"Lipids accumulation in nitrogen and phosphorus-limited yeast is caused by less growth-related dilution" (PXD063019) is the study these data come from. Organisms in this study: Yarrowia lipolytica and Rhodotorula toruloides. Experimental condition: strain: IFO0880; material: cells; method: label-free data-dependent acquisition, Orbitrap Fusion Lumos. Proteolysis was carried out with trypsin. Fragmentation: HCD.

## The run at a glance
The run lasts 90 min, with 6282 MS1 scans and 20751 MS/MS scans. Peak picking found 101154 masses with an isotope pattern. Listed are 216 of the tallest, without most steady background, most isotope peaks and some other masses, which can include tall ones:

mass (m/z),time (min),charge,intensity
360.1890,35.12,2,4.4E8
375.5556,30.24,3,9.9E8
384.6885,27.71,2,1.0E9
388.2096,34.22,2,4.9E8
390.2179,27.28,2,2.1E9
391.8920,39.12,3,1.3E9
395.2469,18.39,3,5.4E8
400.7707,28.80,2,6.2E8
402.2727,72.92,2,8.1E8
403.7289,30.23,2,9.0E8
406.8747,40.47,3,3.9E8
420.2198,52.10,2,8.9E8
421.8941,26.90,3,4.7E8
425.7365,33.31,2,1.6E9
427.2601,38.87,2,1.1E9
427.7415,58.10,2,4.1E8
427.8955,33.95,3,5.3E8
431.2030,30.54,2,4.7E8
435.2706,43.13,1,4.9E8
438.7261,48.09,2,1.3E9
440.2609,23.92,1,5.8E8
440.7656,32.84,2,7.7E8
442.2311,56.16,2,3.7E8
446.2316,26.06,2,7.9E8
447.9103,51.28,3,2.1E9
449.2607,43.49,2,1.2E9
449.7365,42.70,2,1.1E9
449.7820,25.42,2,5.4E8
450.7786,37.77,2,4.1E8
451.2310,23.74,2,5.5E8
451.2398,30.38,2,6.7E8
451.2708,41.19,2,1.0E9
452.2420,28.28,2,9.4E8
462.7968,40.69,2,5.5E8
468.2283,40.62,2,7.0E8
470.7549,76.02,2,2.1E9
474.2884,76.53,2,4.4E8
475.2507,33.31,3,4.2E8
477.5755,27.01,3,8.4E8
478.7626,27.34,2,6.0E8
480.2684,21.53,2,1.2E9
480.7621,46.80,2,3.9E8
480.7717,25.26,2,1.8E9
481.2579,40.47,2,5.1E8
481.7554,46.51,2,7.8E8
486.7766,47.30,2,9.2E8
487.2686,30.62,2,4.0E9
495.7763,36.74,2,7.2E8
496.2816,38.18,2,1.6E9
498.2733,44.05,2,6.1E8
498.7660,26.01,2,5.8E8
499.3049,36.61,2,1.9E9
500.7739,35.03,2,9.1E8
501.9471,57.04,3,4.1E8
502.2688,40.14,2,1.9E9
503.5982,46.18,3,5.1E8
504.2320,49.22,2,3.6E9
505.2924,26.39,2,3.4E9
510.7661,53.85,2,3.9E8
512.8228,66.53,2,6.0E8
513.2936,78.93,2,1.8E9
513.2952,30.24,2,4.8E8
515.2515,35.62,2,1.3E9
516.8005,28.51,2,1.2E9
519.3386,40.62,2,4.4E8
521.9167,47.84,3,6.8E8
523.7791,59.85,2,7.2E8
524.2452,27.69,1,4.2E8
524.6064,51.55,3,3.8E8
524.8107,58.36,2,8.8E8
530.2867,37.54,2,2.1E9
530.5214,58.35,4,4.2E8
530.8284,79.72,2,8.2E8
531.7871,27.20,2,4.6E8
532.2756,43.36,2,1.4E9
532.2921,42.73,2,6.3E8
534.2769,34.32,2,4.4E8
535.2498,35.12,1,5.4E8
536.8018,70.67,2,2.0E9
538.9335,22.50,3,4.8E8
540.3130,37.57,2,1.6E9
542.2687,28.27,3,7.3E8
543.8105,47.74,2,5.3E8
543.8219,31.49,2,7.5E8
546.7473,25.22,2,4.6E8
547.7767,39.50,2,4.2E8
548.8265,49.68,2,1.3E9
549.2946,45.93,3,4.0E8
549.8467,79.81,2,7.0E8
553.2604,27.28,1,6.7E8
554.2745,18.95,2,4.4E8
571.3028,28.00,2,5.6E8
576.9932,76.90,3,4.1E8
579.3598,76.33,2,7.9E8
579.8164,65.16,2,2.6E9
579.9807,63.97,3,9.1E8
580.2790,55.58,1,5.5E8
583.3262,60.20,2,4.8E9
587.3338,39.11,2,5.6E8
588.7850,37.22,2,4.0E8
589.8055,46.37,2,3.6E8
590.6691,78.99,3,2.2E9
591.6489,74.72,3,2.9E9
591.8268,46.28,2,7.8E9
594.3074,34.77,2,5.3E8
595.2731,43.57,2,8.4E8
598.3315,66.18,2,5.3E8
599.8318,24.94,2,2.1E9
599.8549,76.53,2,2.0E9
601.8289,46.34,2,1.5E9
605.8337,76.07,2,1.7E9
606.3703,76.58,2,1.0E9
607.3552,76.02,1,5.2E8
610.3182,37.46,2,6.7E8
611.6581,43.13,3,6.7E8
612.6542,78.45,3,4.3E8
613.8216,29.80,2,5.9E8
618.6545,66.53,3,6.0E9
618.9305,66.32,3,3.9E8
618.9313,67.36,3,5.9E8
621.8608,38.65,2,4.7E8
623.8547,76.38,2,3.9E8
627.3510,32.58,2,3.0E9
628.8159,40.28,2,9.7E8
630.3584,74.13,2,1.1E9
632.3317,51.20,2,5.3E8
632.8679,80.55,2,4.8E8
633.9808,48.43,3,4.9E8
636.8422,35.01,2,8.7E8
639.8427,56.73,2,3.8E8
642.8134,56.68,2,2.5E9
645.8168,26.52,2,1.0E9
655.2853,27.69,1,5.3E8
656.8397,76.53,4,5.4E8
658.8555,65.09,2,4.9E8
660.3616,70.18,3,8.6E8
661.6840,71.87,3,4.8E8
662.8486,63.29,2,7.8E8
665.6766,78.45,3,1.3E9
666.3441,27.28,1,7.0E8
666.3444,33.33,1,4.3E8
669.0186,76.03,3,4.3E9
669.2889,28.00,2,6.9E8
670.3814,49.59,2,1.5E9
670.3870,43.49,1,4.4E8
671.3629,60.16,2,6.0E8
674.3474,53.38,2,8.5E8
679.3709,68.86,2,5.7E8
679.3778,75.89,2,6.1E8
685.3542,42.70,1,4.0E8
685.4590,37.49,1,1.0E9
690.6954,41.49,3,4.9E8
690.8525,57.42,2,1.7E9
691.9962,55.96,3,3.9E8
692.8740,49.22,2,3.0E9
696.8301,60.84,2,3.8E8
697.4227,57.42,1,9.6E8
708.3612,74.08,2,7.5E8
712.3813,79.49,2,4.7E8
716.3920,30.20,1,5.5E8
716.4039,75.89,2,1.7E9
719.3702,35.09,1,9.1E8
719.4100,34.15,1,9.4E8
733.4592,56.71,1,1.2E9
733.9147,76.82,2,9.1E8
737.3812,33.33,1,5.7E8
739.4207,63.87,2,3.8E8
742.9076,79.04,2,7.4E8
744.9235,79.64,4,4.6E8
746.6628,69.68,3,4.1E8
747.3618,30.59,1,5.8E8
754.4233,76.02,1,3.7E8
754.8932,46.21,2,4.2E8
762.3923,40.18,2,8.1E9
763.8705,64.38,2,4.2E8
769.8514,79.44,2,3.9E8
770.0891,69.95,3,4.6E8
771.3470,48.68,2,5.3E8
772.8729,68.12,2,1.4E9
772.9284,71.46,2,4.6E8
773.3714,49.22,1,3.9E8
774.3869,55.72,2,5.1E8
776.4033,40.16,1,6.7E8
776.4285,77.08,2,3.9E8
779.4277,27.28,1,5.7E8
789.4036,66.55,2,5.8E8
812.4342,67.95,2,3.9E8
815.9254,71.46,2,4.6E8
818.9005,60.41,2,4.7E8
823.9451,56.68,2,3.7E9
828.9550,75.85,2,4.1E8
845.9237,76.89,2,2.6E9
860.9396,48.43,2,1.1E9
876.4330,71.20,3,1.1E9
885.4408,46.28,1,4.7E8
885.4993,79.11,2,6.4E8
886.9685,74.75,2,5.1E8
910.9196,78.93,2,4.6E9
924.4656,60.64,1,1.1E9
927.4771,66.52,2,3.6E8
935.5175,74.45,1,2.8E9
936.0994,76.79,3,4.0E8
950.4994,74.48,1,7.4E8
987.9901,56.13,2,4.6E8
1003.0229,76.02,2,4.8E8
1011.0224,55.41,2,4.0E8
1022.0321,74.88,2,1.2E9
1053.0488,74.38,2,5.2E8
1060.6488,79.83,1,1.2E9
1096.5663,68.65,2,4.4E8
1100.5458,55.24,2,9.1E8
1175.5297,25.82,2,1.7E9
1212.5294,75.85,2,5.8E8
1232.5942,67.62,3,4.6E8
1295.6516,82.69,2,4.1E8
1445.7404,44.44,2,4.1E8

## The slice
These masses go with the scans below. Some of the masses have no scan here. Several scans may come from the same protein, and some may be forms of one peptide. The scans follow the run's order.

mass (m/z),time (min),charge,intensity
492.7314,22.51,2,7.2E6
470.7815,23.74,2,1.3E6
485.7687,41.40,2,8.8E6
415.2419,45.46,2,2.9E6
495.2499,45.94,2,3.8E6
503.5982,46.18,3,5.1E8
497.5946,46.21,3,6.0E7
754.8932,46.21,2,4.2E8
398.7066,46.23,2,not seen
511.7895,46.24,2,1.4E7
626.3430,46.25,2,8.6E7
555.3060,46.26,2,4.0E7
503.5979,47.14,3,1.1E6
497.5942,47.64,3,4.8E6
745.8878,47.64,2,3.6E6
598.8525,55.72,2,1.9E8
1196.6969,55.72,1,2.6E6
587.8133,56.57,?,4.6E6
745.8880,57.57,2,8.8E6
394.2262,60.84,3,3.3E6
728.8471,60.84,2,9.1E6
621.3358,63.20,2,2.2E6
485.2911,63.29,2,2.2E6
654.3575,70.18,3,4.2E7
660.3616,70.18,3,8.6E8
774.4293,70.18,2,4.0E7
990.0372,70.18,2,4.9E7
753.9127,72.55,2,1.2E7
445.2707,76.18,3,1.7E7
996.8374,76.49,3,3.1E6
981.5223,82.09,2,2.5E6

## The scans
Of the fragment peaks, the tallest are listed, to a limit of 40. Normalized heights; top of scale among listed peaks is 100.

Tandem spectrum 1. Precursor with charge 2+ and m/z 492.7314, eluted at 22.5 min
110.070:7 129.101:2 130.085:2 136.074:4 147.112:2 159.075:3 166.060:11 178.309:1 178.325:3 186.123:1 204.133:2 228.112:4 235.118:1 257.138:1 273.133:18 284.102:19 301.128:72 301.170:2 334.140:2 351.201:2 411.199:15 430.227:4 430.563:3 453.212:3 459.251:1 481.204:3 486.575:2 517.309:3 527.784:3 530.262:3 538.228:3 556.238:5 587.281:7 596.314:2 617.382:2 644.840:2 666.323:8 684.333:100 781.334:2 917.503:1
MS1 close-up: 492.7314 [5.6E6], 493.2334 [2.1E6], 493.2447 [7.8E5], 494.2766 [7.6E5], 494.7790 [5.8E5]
Ions assigned: no ion series assigned
Assignment: unidentified

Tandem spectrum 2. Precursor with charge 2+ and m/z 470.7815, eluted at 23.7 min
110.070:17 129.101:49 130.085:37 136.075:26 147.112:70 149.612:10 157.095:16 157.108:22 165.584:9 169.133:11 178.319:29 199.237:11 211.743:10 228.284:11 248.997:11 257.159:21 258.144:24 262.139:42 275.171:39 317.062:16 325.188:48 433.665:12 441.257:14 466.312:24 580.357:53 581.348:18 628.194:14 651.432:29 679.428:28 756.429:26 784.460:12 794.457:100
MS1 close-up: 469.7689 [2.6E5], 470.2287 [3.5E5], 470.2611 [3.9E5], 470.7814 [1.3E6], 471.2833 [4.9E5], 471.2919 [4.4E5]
Ions assigned:
147.112,y1
262.139,y2
784.460,y7
466.312,b4
580.357,b5
679.428,b6
794.457,b7
129.101,y1-H2O
130.085,y1-NH3
651.432,a6
Assignment: RPVINVDK
Conf.: confident
From: Large subunit ribosomal protein L27Ae (Rt10032_c03g1240, A0A511KA12)

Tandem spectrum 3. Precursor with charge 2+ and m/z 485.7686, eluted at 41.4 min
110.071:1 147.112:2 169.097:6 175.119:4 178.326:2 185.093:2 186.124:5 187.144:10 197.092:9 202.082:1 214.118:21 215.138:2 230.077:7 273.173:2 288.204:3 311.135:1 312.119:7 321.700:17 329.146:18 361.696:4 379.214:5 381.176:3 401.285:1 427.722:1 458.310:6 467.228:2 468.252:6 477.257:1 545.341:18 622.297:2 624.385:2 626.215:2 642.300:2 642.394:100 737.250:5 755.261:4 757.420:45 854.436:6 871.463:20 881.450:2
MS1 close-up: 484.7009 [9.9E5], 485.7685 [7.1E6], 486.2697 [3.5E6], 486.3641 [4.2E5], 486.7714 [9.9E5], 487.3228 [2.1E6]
Ions assigned:
175.119,y1
288.204,y2
401.285,y3
458.310,y4
545.341,y5
273.173,y5++
642.394,y6
321.700,y6++
757.420,y7
379.214,y7++
871.463,y8
214.118,b2
329.146,b3
624.385,y6-H2O
854.436,y8-NH3
427.722,y8-NH3++
197.092,b2-NH3
311.135,b3-H2O
312.119,b3-NH3
186.124,a2
477.257,parent-NH3++
185.093,internal PS
202.082,internal ND-CO
230.077,internal ND
Assignment: VNDPSGLIR
Conf.: confident
From: Fungal specific transcription factor domain-domain containing protein (AAT19DRAFT_11658, A0A2S9ZW80)

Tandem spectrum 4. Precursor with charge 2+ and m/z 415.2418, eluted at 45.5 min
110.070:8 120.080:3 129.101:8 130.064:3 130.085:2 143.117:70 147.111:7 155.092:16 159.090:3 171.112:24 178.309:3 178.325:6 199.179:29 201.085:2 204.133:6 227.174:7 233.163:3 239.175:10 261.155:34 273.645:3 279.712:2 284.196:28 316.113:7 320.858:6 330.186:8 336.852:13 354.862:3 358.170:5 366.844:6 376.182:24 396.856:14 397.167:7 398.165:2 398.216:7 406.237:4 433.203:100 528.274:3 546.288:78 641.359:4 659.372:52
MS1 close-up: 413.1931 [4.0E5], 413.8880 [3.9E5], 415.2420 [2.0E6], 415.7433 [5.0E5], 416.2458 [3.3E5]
Ions assigned:
147.111,y1
204.133,y2
261.155,y3
376.182,y4
433.203,y5
546.288,y6
273.645,y6++
659.372,y7
330.186,y7++
171.112,b2
284.196,b3
129.101,y1-H2O
130.085,y1-NH3
358.170,y4-H2O
143.117,a2
406.237,parent-H2O++
199.179,internal LL-CO
227.174,internal LL
Assignment: GLLIGN(deam)GGK
Conf.: confident
From: Ubiquinone biosynthesis protein (FGENESH: predicted gene_9.97, A0A0K3CKD1)

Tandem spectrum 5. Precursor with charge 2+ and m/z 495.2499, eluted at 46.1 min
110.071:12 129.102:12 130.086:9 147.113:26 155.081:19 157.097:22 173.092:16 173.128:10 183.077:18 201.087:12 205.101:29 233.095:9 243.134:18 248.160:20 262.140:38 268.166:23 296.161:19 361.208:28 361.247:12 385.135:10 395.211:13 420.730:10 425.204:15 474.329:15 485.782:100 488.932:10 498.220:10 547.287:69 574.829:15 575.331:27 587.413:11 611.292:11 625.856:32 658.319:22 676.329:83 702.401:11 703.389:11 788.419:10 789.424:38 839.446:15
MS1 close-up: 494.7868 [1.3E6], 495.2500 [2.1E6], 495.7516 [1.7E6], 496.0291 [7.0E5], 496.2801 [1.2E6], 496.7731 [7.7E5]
Ions assigned:
147.113,y1
262.140,y2
361.208,y3
547.287,y4
676.329,y5
395.211,y6++
201.087,b2
129.102,y1-H2O
130.086,y1-NH3
658.319,y5-H2O
183.077,b2-H2O
296.161,b3-H2O
425.204,b4-H2O
173.092,a2
243.134,internal IE
Assignment: EAIEWVDK
Conf.: confident
From: Fungal specific transcription factor domain-domain containing protein (AAT19DRAFT_11658, A0A2S9ZW80)

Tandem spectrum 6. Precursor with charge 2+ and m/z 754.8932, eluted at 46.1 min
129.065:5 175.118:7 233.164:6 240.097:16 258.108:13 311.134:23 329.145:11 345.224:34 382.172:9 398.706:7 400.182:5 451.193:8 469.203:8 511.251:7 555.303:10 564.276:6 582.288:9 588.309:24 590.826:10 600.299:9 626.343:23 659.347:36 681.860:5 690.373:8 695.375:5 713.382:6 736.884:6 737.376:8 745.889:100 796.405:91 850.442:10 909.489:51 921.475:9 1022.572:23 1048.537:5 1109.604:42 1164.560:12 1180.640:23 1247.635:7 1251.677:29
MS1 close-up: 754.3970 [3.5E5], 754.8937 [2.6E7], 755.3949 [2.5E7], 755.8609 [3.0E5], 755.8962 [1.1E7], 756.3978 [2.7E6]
Ions assigned:
175.118,y1
345.224,y3
588.309,y6
659.347,y7
796.405,y8
398.706,y8++
909.489,y9
1022.572,y10
1109.604,y11
555.303,y11++
1180.640,y12
590.826,y12++
1251.677,y13
626.343,y13++
690.373,y14++
258.108,b2
329.145,b3
400.182,b4
600.299,b6
713.382,b7
850.442,b8
921.475,b9
1164.560,b12
681.860,y14-NH3++
240.097,b2-H2O
311.134,b3-H2O
382.172,b4-H2O
469.203,b5-H2O
582.288,b6-H2O
695.375,b7-H2O
745.889,parent-H2O++
129.065,internal AG
Assignment: EQAASLIHAGADGLR
Conf.: confident
From: Inosine-5'-monophosphate dehydrogenase (FGENESH: predicted gene_1.27, A0A0K3CAJ2)

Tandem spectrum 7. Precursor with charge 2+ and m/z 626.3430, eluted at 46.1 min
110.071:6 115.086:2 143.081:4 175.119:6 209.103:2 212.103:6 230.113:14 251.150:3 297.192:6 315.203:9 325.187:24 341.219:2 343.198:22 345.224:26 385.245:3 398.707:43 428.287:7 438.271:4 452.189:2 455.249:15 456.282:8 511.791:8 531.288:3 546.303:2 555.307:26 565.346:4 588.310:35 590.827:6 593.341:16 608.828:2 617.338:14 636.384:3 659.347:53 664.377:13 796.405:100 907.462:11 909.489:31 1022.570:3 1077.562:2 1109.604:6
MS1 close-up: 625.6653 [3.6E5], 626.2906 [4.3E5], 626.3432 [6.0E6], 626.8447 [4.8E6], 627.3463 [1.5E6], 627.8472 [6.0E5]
Against scan 6, the neutral mass is about 257.10 Da lighter. Recurring here: that scan's y7, y8, y8++, y9, y10, y11, y11++ and y12++. Moved by the same mass: that scan's b4 to 143.081 (b2 here), b6 to 343.198 (b4 here), b7 to 456.282 (b5 here), b8 to 593.341 (b6 here), b9 to 664.377 (b7 here).
Ions assigned:
175.119,y1
345.224,y3
531.288,y5
588.310,y6
659.347,y7
796.405,y8
398.707,y8++
909.489,y9
455.249,y9++
1022.570,y10
511.791,y10++
1109.604,y11
555.307,y11++
590.827,y12++
143.081,b2
230.113,b3
343.198,b4
456.282,b5
593.341,b6
664.377,b7
907.462,b10
1077.562,b12
546.303,y11-H2O++
212.103,b3-H2O
325.187,b4-H2O
438.271,b5-H2O
115.086,a2
315.203,a4
428.287,a5
565.346,a6
636.384,a7
617.338,parent-H2O++
209.103,internal HA
251.150,internal IH
385.245,internal ASLI
110.071,imm. H
Assignment: AASLIHAGADGLR
Conf.: confident
From: Inosine-5'-monophosphate dehydrogenase (FGENESH: predicted gene_1.27, A0A0K3CAJ2)

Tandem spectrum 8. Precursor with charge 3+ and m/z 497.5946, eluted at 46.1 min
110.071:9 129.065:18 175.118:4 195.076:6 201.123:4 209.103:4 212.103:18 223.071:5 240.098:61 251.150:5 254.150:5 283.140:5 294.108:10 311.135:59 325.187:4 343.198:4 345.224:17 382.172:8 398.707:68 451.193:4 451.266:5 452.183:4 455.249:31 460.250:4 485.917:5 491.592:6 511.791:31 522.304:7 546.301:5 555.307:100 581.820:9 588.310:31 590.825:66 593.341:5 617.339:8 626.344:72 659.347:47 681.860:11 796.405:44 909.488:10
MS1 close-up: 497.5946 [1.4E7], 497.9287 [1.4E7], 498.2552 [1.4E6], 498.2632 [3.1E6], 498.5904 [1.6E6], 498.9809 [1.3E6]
Against scan 6, the neutral mass is about 18.01 Da lighter. The peaks in common include that scan's y6, y7, y8, y8++, y9, y11++, y12++ and y13++. Shifted by that mass: that scan's b2 to 240.098, b3 to 311.135, b4 to 382.172.
Ions assigned:
175.118,y1
345.224,y3
460.250,y4
588.310,y6
659.347,y7
796.405,y8
398.707,y8++
909.488,y9
455.249,y9++
511.791,y10++
555.307,y11++
590.825,y12++
626.344,y13++
240.098,b2
311.135,b3
382.172,b4
546.301,y11-H2O++
581.820,y12-H2O++
617.339,y13-H2O++
681.860,y14-NH3++
223.071,b2-NH3
294.108,b3-NH3
451.193,b5-H2O
212.103,a2
283.140,a3
491.592,parent-H2O+++
129.065,internal AG
201.123,internal SL
209.103,internal HA
251.150,internal IH
343.198,internal AASL
451.266,internal SLIH
110.071,imm. H
Assignment: (pyro)-EQAASLIHAGADGLR
Conf.: leaning
From: Inosine-5'-monophosphate dehydrogenase (FGENESH: predicted gene_1.27, A0A0K3CAJ2), if the peptide is right

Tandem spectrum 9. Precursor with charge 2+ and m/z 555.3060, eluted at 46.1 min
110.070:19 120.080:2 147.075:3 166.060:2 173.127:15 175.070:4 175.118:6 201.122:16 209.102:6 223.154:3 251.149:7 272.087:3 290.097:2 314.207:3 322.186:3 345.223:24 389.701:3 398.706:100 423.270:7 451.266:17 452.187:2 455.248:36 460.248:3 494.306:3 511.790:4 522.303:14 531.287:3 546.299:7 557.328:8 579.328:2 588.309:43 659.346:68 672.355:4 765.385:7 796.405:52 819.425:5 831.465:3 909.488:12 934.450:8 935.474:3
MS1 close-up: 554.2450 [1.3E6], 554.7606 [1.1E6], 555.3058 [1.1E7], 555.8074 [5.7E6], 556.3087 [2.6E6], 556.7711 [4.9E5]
Relative to scan 7, the neutral mass is about 142.07 Da lighter. The two peak together, so the shorter may have broken off the longer in the ion source. Shared peaks include scan 7's y5, y6, y7, y8, y8++, y9, y9++ and y10++. Moved by the same mass: scan 7's b4 to 201.122 (b2 here), b5 to 314.207 (b3 here), b6 to 451.266 (b4 here), b7 to 522.303 (b5 here), b10 to 765.385 (b8 here).
Ions assigned:
175.118,y1
345.223,y3
460.248,y4
531.287,y5
588.309,y6
659.346,y7
796.405,y8
398.706,y8++
909.488,y9
455.248,y9++
511.790,y10++
201.122,b2
314.207,b3
451.266,b4
522.303,b5
579.328,b6
765.385,b8
389.701,y8-H2O++
173.127,a2
423.270,a4
494.306,a5
546.299,parent-H2O++
209.102,internal HA
223.154,internal IH-CO
251.149,internal IH
322.186,internal IHA
110.070,imm. H
Assignment: SLIHAGADGLR
Conf.: confident
From: Inosine-5'-monophosphate dehydrogenase (FGENESH: predicted gene_1.27, A0A0K3CAJ2)

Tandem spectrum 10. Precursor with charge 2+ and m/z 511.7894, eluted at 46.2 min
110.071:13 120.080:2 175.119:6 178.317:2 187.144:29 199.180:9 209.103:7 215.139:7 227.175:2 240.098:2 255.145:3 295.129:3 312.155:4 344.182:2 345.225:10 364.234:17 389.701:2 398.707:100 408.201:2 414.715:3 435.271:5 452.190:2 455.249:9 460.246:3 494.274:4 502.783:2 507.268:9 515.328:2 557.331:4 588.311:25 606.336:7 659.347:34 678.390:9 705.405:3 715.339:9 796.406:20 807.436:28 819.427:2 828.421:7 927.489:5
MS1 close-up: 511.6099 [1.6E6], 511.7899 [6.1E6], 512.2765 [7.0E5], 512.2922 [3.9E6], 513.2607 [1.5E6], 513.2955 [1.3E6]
Relative to scan 9, this peptide measures about 87.03 Da lighter. The two peak together, so the shorter may have broken off the longer in the ion source. Recurring here: scan 9's y1, y3, y6, y7, y8, y8++ and y9++. Moved by the same mass: scan 9's b3 to 227.175 (b2 here), b4 to 364.234 (b3 here), b5 to 435.271 (b4 here).
Ions assigned:
175.119,y1
345.225,y3
588.311,y6
659.347,y7
796.406,y8
398.707,y8++
455.249,y9++
227.175,b2
364.234,b3
435.271,b4
389.701,y8-H2O++
199.180,a2
502.783,parent-H2O++
209.103,internal HA
110.071,imm. H
Assignment: LIHAGADGLR
Conf.: confident
From: Inosine-5'-monophosphate dehydrogenase (FGENESH: predicted gene_1.27, A0A0K3CAJ2)

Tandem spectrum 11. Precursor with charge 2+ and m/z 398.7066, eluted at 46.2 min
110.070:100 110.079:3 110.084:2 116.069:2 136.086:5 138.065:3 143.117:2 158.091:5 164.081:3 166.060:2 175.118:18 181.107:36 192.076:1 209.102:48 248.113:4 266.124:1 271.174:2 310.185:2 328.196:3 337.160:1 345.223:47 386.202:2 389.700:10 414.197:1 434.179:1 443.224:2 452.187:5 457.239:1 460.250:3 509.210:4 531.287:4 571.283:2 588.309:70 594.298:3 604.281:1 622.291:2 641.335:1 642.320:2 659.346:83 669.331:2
Relative to scan 10, this peptide measures about 226.17 Da lighter. Recurring here: that scan's y1, y3, y6 and y7. Moved by the same mass: scan 10's b4 to 209.102 (b2 here).
Ions assigned:
175.118,y1
345.223,y3
460.250,y4
531.287,y5
588.309,y6
659.346,y7
209.102,b2
266.124,b3
337.160,b4
452.187,b5
509.210,b6
622.291,b7
158.091,y1-NH3
271.174,y2-NH3
328.196,y3-NH3
443.224,y4-NH3
571.283,y6-NH3
641.335,y7-H2O
642.320,y7-NH3
248.113,b3-H2O
434.179,b5-H2O
604.281,b7-H2O
181.107,a2
594.298,a7
389.700,parent-H2O++
110.070,imm. H
Assignment: HAGADGLR
Conf.: confident
From: Inosine-5'-monophosphate dehydrogenase (FGENESH: predicted gene_1.27, A0A0K3CAJ2)

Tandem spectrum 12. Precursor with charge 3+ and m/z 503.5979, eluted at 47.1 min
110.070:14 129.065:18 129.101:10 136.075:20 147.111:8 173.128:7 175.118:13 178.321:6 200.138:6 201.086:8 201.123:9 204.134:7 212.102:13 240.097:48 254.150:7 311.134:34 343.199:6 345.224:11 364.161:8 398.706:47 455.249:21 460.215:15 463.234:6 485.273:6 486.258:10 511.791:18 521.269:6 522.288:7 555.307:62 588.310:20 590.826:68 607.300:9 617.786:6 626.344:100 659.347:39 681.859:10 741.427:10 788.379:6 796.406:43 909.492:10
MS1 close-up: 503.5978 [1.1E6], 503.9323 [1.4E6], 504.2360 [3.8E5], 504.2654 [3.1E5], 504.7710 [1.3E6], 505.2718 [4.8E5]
The same neutral mass as scan 6, at another charge. Recurring here: scan 6's y6, y7, y8, y8++, y9, y11++, y12++ and y13++.
Ions assigned:
175.118,y1
345.224,y3
588.310,y6
659.347,y7
796.406,y8
398.706,y8++
909.492,y9
455.249,y9++
511.791,y10++
555.307,y11++
590.826,y12++
626.344,y13++
681.859,y14-NH3++
240.097,b2-H2O
311.134,b3-H2O
129.065,internal AG
173.128,internal SL-CO
201.123,internal SL
343.199,internal AASL
110.070,imm. H
Assignment: EQAASLIHAGADGLR
Conf.: confident
From: Inosine-5'-monophosphate dehydrogenase (FGENESH: predicted gene_1.27, A0A0K3CAJ2)

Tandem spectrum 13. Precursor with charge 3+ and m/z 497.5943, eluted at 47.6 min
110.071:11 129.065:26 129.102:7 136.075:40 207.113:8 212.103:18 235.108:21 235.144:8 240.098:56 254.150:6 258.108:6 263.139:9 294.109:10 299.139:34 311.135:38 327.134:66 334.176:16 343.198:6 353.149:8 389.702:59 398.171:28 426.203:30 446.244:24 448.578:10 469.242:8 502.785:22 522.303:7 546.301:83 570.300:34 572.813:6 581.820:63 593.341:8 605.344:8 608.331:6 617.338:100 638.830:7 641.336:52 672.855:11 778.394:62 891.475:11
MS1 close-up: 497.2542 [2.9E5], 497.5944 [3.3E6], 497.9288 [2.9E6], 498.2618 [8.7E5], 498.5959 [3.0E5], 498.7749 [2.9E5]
Relative to scan 6, the neutral mass is about 18.01 Da lighter. Shared peaks include scan 6's b2. Moved by the same mass, divided by the ion's charge: scan 6's y6 to 570.300, y7 to 641.336, y8 to 778.394, y8++ to 389.702, y9 to 891.475.
Ions assigned:
570.300,y6
641.336,y7
778.394,y8
389.702,y8++
891.475,y9
446.244,y9++
502.785,y10++
546.301,y11++
581.820,y12++
617.338,y13++
258.108,b2
572.813,y12-H2O++
608.331,y13-H2O++
672.855,y14-NH3++
240.098,b2-H2O
311.135,b3-H2O
129.065,internal AG
343.198,internal AASL
110.071,imm. H
Assignment: EQAASLIHAGAD(-h2o)GLR
Conf.: leaning
From: Inosine-5'-monophosphate dehydrogenase (FGENESH: predicted gene_1.27, A0A0K3CAJ2), if the peptide is right

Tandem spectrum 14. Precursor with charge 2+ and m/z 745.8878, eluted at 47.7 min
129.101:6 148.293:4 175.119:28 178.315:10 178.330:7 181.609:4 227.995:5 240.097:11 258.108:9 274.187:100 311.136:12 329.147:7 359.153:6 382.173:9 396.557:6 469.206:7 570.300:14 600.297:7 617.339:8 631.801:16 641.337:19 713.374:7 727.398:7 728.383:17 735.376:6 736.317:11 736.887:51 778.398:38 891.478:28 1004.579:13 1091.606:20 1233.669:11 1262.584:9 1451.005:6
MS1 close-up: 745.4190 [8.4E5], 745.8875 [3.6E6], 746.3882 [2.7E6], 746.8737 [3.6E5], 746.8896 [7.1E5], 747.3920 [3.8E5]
Against scan 6, this peptide measures about 18.01 Da lighter. Shared peaks include scan 6's b2, b3, b6, b7 and y1. Shifted by that mass: that scan's y6 to 570.300, y7 to 641.337, y8 to 778.398, y9 to 891.478, y10 to 1004.579.
Ions assigned:
175.119,y1
570.300,y6
641.337,y7
778.398,y8
891.478,y9
1004.579,y10
1091.606,y11
1233.669,y13
617.339,y13++
258.108,b2
329.147,b3
600.297,b6
713.374,b7
240.097,b2-H2O
311.136,b3-H2O
382.173,b4-H2O
469.206,b5-H2O
736.887,parent-H2O++
Assignment: EQAASLIHAGAD(-h2o)GLR
Conf.: fairly confident
From: Inosine-5'-monophosphate dehydrogenase (FGENESH: predicted gene_1.27, A0A0K3CAJ2)

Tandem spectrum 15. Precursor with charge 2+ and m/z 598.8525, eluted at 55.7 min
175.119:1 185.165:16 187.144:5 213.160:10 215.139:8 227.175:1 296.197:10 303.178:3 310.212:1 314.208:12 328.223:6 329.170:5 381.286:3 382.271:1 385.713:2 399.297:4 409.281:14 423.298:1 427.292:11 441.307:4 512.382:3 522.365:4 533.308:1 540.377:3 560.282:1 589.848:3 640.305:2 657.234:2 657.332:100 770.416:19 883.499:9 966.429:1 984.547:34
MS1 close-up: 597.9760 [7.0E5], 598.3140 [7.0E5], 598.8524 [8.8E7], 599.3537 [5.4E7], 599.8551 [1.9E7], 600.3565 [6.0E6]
Ions assigned:
175.119,y1
303.178,y2
560.282,y4
657.332,y5
329.170,y5++
770.416,y6
385.713,y6++
883.499,y7
984.547,y8
213.160,b2
314.208,b3
427.292,b4
540.377,b5
640.305,y5-NH3
533.308,y9-H2O++
296.197,b3-H2O
409.281,b4-H2O
522.365,b5-H2O
185.165,a2
399.297,a4
512.382,a5
589.848,parent-H2O++
187.144,internal TL-CO
215.139,internal TL
227.175,internal LI
310.212,internal TLI-H2O
328.223,internal TLI
Assignment: LVTLIPQEQR
Conf.: confident
From: Large subunit ribosomal protein L27Ae (Rt10032_c03g1240, A0A511KA12)

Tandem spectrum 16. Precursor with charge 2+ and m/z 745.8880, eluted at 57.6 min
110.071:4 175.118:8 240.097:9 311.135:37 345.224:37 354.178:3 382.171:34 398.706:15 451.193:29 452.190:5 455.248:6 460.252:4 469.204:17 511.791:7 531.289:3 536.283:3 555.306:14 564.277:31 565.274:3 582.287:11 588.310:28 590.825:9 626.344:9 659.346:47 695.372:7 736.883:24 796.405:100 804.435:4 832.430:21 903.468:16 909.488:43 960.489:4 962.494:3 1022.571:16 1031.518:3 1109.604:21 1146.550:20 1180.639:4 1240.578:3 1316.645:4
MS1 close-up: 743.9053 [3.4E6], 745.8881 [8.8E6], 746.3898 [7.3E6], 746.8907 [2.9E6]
Compared with scan 6, the neutral mass is about 18.01 Da lighter. The peaks in common include that scan's y8++, y9, y10, y11, y11++, y12, y12++ and y13++. Moved by the same mass: scan 6's b2 to 240.097, b3 to 311.135, b4 to 382.171, b6 to 582.287, b7 to 695.372.
Ions assigned:
175.118,y1
345.224,y3
460.252,y4
531.289,y5
588.310,y6
659.346,y7
796.405,y8
398.706,y8++
909.488,y9
455.248,y9++
1022.571,y10
511.791,y10++
1109.604,y11
555.306,y11++
1180.639,y12
590.825,y12++
626.344,y13++
240.097,b2
311.135,b3
382.171,b4
469.204,b5
582.287,b6
695.372,b7
832.430,b8
903.468,b9
960.489,b10
1031.518,b11
1146.550,b12
451.193,b5-H2O
564.277,b6-H2O
354.178,a4
804.435,a8
736.883,parent-H2O++
110.071,imm. H
Assignment: (pyro)-EQAASLIHAGADGLR
Conf.: leaning
From: Inosine-5'-monophosphate dehydrogenase (FGENESH: predicted gene_1.27, A0A0K3CAJ2), if the peptide is right

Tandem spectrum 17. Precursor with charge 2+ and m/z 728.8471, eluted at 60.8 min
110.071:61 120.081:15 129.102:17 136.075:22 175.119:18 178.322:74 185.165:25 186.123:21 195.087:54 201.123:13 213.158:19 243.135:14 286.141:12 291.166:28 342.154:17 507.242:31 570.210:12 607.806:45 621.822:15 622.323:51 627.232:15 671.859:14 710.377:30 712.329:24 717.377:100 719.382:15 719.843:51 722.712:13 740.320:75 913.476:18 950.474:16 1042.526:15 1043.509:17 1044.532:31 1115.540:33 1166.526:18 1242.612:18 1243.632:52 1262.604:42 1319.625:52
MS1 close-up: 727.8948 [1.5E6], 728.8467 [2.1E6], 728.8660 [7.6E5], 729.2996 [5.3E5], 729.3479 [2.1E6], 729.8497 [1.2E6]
Ions assigned:
291.166,y3
507.242,y5
717.377,y7
1115.540,y10
1262.604,y11
1319.625,y12
195.087,b2
342.154,b3
570.210,b4
627.232,b5
740.320,b6
1166.526,b10
129.102,y1-H2O
186.123,y2-H2O
719.843,parent-H2O++
110.071,imm. H
120.081,imm. F
Assignment: HGFC(nem)GIPITDSGK
Conf.: confident
From: Inosine-5'-monophosphate dehydrogenase (FGENESH: predicted gene_1.27, A0A0K3CAJ2)

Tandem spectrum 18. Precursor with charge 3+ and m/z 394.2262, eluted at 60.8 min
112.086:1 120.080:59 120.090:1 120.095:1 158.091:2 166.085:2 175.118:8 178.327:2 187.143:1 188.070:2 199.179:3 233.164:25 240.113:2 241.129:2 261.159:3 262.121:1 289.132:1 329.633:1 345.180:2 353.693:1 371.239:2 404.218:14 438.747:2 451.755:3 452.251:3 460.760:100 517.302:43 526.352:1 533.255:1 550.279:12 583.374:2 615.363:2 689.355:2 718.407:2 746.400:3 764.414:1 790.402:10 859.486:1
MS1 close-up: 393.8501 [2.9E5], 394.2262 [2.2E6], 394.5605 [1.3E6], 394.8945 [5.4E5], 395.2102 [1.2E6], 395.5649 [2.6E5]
Ions assigned:
175.118,y1
550.279,y4
353.693,y5++
404.218,y6++
460.760,y7++
517.302,y8++
261.159,b2
158.091,y1-NH3
289.132,y2-NH3
533.255,y4-NH3
689.355,y5-NH3
345.180,y5-NH3++
790.402,y6-NH3
451.755,y7-H2O++
452.251,y7-NH3++
233.164,a2
371.239,internal ITR
112.086,imm. R-NH3
120.080,imm. F
Assignment: FLITRPFMR
Conf.: confident
From: Fungal specific transcription factor domain-domain containing protein (AAT19DRAFT_11658, A0A2S9ZW80)

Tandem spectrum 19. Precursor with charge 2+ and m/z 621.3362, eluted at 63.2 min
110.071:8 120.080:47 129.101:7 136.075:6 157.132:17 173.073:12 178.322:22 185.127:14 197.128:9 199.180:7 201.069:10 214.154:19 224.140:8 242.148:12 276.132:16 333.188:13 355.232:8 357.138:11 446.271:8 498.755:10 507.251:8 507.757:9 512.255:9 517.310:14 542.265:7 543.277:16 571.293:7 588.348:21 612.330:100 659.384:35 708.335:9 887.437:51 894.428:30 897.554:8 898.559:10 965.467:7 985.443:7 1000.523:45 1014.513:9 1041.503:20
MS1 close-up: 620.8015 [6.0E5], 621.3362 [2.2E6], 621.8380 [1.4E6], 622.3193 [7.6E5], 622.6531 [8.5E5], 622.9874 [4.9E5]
Ions assigned:
333.188,y3
446.271,y4
517.310,y5
588.348,y6
659.384,y7
887.437,y8
1000.523,y9
242.148,b2
355.232,b3
224.140,b2-H2O
708.335,b6-NH3
214.154,a2
612.330,parent-H2O++
157.132,internal AI-CO
185.127,internal AI
Assignment: QLLC(nem)AAAIGTR
Conf.: tentative
Other candidates: QLIC(nem)AAAIGTR, tentative
From: Inosine-5'-monophosphate dehydrogenase (FGENESH: predicted gene_1.27, A0A0K3CAJ2)

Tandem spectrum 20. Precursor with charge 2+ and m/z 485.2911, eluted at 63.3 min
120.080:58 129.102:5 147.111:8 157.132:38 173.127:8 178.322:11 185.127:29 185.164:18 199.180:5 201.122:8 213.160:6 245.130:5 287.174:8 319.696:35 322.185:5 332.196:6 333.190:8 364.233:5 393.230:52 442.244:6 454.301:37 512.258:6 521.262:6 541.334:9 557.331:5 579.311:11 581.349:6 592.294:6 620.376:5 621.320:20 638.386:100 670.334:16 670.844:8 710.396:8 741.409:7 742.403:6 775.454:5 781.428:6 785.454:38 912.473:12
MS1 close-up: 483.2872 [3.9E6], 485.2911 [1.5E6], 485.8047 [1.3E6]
Ions assigned:
147.111,y1
454.301,y4
541.334,y5
638.386,y6
319.696,y6++
785.454,y7
393.230,y7++
185.127,b2
332.196,b3
129.102,y1-H2O
620.376,y6-H2O
157.132,a2
245.130,internal FP
120.080,imm. F
Assignment: ALFPSPPIK
Conf.: confident
From: Ubiquinone biosynthesis protein (FGENESH: predicted gene_9.97, A0A0K3CKD1)

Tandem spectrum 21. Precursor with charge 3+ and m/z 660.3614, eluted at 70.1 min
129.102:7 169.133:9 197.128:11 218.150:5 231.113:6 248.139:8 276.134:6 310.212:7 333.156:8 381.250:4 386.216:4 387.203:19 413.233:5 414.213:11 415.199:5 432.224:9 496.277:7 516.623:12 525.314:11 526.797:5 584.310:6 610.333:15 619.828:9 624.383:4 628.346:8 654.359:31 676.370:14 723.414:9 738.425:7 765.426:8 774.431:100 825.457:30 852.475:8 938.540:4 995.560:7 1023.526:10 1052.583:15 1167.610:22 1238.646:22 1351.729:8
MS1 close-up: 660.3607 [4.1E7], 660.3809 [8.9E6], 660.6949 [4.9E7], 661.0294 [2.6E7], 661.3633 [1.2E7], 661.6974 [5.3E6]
Ions assigned:
218.150,y2
525.314,y5
624.383,y6
738.425,y7
825.457,y8
413.233,y8++
938.540,y9
995.560,y10
1052.583,y11
526.797,y11++
1167.610,y12
584.310,y12++
1238.646,y13
619.828,y13++
1351.729,y14
676.370,y14++
774.431,y16++
852.475,y18++
276.134,b2
333.156,b3
432.224,b4
628.346,b6
129.102,y1-H2O
765.426,y16-H2O++
414.213,b4-H2O
415.199,b4-NH3
610.333,b6-H2O
723.414,b7-H2O
1023.526,b11-H2O
248.139,a2
654.359,parent-H2O+++
169.133,internal VP-CO
197.128,internal VP
310.212,internal PVI
381.250,internal PVIA
496.277,internal PVIAD
Assignment: QFGVPVIADGGISNVGHIAK
Conf.: confident
From: Inosine-5'-monophosphate dehydrogenase (FGENESH: predicted gene_1.27, A0A0K3CAJ2)

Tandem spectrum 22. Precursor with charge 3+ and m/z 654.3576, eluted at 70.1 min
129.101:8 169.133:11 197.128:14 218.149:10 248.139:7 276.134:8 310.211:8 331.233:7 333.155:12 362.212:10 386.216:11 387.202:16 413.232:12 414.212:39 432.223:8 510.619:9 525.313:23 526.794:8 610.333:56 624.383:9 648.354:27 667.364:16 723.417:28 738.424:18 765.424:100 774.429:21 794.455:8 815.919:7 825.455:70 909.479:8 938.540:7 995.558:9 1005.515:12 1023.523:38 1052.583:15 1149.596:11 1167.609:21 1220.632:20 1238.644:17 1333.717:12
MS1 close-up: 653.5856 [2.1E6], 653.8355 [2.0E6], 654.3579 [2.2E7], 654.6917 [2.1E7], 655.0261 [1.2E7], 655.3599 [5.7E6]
Ions assigned: no ion series assigned
Assignment: none found

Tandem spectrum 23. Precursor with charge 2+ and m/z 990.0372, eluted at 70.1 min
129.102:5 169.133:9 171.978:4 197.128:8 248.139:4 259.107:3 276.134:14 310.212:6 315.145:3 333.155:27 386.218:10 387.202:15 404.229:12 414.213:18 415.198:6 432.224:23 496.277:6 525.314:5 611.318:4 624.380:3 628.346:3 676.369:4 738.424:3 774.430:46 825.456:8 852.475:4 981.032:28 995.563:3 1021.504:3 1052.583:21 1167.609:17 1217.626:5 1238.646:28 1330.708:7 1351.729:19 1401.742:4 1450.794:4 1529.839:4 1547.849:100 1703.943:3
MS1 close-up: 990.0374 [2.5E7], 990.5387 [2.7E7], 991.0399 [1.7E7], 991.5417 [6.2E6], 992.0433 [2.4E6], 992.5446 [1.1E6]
The same neutral mass as scan 21, in a different charge state and at about the same time. Shared peaks include that scan's y10, y11, y12, y13, y14, y14++, y16++ and y18++.
Ions assigned:
525.314,y5
624.380,y6
738.424,y7
825.456,y8
995.563,y10
1052.583,y11
1167.609,y12
1238.646,y13
1351.729,y14
676.369,y14++
1450.794,y15
1547.849,y16
774.430,y16++
1703.943,y18
852.475,y18++
276.134,b2
333.155,b3
432.224,b4
628.346,b6
129.102,y1-H2O
1529.839,y16-H2O
259.107,b2-NH3
315.145,b3-H2O
414.213,b4-H2O
415.198,b4-NH3
611.318,b6-NH3
248.139,a2
404.229,a4
981.032,parent-H2O++
169.133,internal VP-CO
197.128,internal VP
310.212,internal PVI
496.277,internal PVIAD
Assignment: QFGVPVIADGGISNVGHIAK
Conf.: confident
From: Inosine-5'-monophosphate dehydrogenase (FGENESH: predicted gene_1.27, A0A0K3CAJ2)

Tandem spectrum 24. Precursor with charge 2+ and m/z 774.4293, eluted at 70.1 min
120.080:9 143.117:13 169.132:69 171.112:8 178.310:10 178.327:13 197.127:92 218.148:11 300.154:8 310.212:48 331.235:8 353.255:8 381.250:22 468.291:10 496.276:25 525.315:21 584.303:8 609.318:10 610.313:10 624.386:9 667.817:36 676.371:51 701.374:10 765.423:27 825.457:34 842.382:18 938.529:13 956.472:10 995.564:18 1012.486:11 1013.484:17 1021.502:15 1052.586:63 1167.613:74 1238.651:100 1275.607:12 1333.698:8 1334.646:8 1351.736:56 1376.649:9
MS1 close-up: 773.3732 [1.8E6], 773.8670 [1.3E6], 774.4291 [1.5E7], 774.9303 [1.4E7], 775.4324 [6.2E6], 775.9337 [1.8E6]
Compared with scan 23, this peptide measures about 431.22 Da lighter. The two peak together, so the shorter may have broken off the longer in the ion source. The peaks in common include that scan's y6, y8, y10, y11, y12, y13, y14 and y14++. Moved by the same mass: scan 23's b6 to 197.127 (b2 here).
Ions assigned:
218.148,y2
331.235,y3
468.291,y4
525.315,y5
624.386,y6
825.457,y8
938.529,y9
995.564,y10
1052.586,y11
1167.613,y12
584.303,y12++
1238.651,y13
1351.736,y14
676.371,y14++
197.127,b2
310.212,b3
381.250,b4
496.276,b5
610.313,b7
609.318,b13++
701.374,b15++
169.132,a2
353.255,a4
765.423,parent-H2O++
143.117,internal GI-CO
171.112,internal GI
300.154,internal IAD
Assignment: PVIADGGISNVGHIAK
Conf.: confident
From: Inosine-5'-monophosphate dehydrogenase (FGENESH: predicted gene_1.27, A0A0K3CAJ2)

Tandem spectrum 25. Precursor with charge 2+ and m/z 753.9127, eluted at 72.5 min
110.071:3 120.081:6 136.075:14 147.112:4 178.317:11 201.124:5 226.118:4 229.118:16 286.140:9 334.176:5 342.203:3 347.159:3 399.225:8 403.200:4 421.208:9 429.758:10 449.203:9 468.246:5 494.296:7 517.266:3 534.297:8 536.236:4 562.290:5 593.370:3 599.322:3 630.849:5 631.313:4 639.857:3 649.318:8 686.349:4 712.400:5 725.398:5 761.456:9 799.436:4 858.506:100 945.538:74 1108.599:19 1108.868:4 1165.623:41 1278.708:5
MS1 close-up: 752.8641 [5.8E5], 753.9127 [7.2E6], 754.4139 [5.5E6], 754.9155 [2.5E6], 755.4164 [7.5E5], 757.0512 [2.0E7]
Ions assigned:
147.112,y1
494.296,y4
593.370,y5
761.456,y7
858.506,y8
429.758,y8++
945.538,y9
1108.599,y10
1165.623,y11
1278.708,y12
639.857,y12++
229.118,b2
342.203,b3
399.225,b4
562.290,b5
649.318,b6
630.849,y12-H2O++
631.313,b6-H2O
201.124,a2
286.140,internal DLG
334.176,internal LGY
421.208,internal LGYS
449.203,internal DLGY
599.322,internal PPAVAY
136.075,imm. Y
Assignment: LDLGYSPPAVAYIK
Conf.: confident
From: Uncharacterized protein (FGENESH: predicted gene_7.132, A0A0K3CL04)

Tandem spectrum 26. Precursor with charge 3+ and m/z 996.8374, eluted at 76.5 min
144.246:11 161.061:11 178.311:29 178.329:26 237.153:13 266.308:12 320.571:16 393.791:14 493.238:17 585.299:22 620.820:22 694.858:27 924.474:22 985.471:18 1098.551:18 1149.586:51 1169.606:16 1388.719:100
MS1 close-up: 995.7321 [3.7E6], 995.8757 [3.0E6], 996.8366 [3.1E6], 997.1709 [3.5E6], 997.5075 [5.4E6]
Ions assigned:
924.474,y8
1149.586,y10
1388.719,y13
694.858,y13++
985.471,b9
493.238,b9++
1098.551,b10
1169.606,b11
585.299,b11++
620.820,b12++
Assignment: EHGFTAQTLLAASSSVPAAPQPLTEHTLN
Conf.: fairly confident
From: Ubiquinone biosynthesis protein (FGENESH: predicted gene_9.97, A0A0K3CKD1)

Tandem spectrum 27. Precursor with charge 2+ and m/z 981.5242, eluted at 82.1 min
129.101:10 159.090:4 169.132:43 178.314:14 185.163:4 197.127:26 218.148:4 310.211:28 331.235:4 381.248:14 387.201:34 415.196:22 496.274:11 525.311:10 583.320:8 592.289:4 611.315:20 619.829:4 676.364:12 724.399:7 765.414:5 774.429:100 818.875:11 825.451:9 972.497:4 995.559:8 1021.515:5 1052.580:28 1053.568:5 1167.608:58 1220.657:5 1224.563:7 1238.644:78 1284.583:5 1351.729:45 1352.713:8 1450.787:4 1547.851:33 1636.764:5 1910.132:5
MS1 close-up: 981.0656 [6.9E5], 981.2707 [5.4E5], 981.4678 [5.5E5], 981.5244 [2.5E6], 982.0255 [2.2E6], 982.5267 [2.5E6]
Against scan 23, this peptide measures about 17.03 Da lighter. Recurring here: that scan's y11, y12, y13, y14, y14++, y15, y16 and y16++. Shifted by that mass: that scan's b4 to 415.196, b6 to 611.315.
Ions assigned:
218.148,y2
331.235,y3
525.311,y5
825.451,y8
995.559,y10
1052.580,y11
1167.608,y12
1238.644,y13
619.829,y13++
1351.729,y14
676.364,y14++
1450.787,y15
1547.851,y16
774.429,y16++
415.196,b4
611.315,b6
724.399,b7
129.101,y1-H2O
765.414,y16-H2O++
387.201,a4
583.320,a6
169.132,internal VP-CO
197.127,internal VP
310.211,internal PVI
381.248,internal PVIA
496.274,internal PVIAD
Assignment: (pyro)-QFGVPVIADGGISNVGHIAK
Conf.: confident
From: Inosine-5'-monophosphate dehydrogenase (FGENESH: predicted gene_1.27, A0A0K3CAJ2)

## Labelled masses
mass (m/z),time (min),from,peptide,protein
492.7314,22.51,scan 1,unassigned,-
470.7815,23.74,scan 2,RPVINVDK,Large subunit ribosomal protein L27Ae (A0A511KA12)
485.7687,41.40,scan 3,VNDPSGLIR,Fungal specific transcription factor domain-domain containing protein (A0A2S9ZW80)
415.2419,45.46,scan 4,GLLIGN(deam)GGK,Ubiquinone biosynthesis protein (A0A0K3CKD1)
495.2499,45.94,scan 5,EAIEWVDK,Fungal specific transcription factor domain-domain containing protein (A0A2S9ZW80)
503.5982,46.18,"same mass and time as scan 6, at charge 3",EQAASLIHAGADGLR,Inosine-5'-monophosphate dehydrogenase (A0A0K3CAJ2)
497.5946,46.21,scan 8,(pyro)-EQAASLIHAGADGLR (uncertain),"Inosine-5'-monophosphate dehydrogenase (A0A0K3CAJ2), if the peptide is right"
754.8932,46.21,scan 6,EQAASLIHAGADGLR,Inosine-5'-monophosphate dehydrogenase (A0A0K3CAJ2)
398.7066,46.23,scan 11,HAGADGLR,Inosine-5'-monophosphate dehydrogenase (A0A0K3CAJ2)
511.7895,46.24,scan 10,LIHAGADGLR,Inosine-5'-monophosphate dehydrogenase (A0A0K3CAJ2)
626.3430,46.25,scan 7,AASLIHAGADGLR,Inosine-5'-monophosphate dehydrogenase (A0A0K3CAJ2)
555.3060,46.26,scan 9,SLIHAGADGLR,Inosine-5'-monophosphate dehydrogenase (A0A0K3CAJ2)
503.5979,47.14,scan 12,EQAASLIHAGADGLR,Inosine-5'-monophosphate dehydrogenase (A0A0K3CAJ2)
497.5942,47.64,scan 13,EQAASLIHAGAD(-h2o)GLR (uncertain),"Inosine-5'-monophosphate dehydrogenase (A0A0K3CAJ2), if the peptide is right"
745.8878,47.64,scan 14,EQAASLIHAGAD(-h2o)GLR,Inosine-5'-monophosphate dehydrogenase (A0A0K3CAJ2)
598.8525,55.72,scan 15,LVTLIPQEQR,Large subunit ribosomal protein L27Ae (A0A511KA12)
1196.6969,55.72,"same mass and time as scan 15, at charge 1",LVTLIPQEQR,Large subunit ribosomal protein L27Ae (A0A511KA12)
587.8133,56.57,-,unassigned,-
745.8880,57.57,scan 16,(pyro)-EQAASLIHAGADGLR (uncertain),"Inosine-5'-monophosphate dehydrogenase (A0A0K3CAJ2), if the peptide is right"
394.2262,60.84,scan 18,FLITRPFMR,Fungal specific transcription factor domain-domain containing protein (A0A2S9ZW80)
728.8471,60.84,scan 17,HGFC(nem)GIPITDSGK,Inosine-5'-monophosphate dehydrogenase (A0A0K3CAJ2)
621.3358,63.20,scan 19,QLLC(nem)AAAIGTR (I or L uncertain),Inosine-5'-monophosphate dehydrogenase (A0A0K3CAJ2)
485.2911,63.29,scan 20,ALFPSPPIK,Ubiquinone biosynthesis protein (A0A0K3CKD1)
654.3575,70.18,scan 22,unassigned,-
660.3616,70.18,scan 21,QFGVPVIADGGISNVGHIAK,Inosine-5'-monophosphate dehydrogenase (A0A0K3CAJ2)
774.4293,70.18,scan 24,PVIADGGISNVGHIAK,Inosine-5'-monophosphate dehydrogenase (A0A0K3CAJ2)
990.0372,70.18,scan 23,QFGVPVIADGGISNVGHIAK,Inosine-5'-monophosphate dehydrogenase (A0A0K3CAJ2)
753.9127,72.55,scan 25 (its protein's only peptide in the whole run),LDLGYSPPAVAYIK,Uncharacterized protein (A0A0K3CL04) (rests on one peptide)
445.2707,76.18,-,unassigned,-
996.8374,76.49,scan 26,EHGFTAQTLLAASSSVPAAPQPLTEHTLN,Ubiquinone biosynthesis protein (A0A0K3CKD1)
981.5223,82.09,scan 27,(pyro)-QFGVPVIADGGISNVGHIAK,Inosine-5'-monophosphate dehydrogenase (A0A0K3CAJ2)

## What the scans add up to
- Scans 2 and 15: 2 peptides of Large subunit ribosomal protein L27Ae (Rt10032_c03g1240, A0A511KA12). These scans cover residues 164-181 of its 241 residues.
- Scans 3, 5 and 18: 3 peptides of Fungal specific transcription factor domain-domain containing protein (AAT19DRAFT_11658, A0A2S9ZW80). These scans cover residues 594-602, 630-637 and 766-774 of its 985 residues.
- Scans 4, 20 and 26: 3 peptides of Ubiquinone biosynthesis protein (FGENESH: predicted gene_9.97, A0A0K3CKD1). These scans cover residues 21-58 and 67-75 of its 240 residues.
- Scans 6, 7, 9, 10, 11, 12, 14, 17, 19, 21, 23, 24 and 27: 9 peptides of Inosine-5'-monophosphate dehydrogenase (FGENESH: predicted gene_1.27, A0A0K3CAJ2). These scans cover residues 144-156, 248-258, 313-327 and 361-380 of its 532 residues. Scans 8, 13 and 16 may belong here too.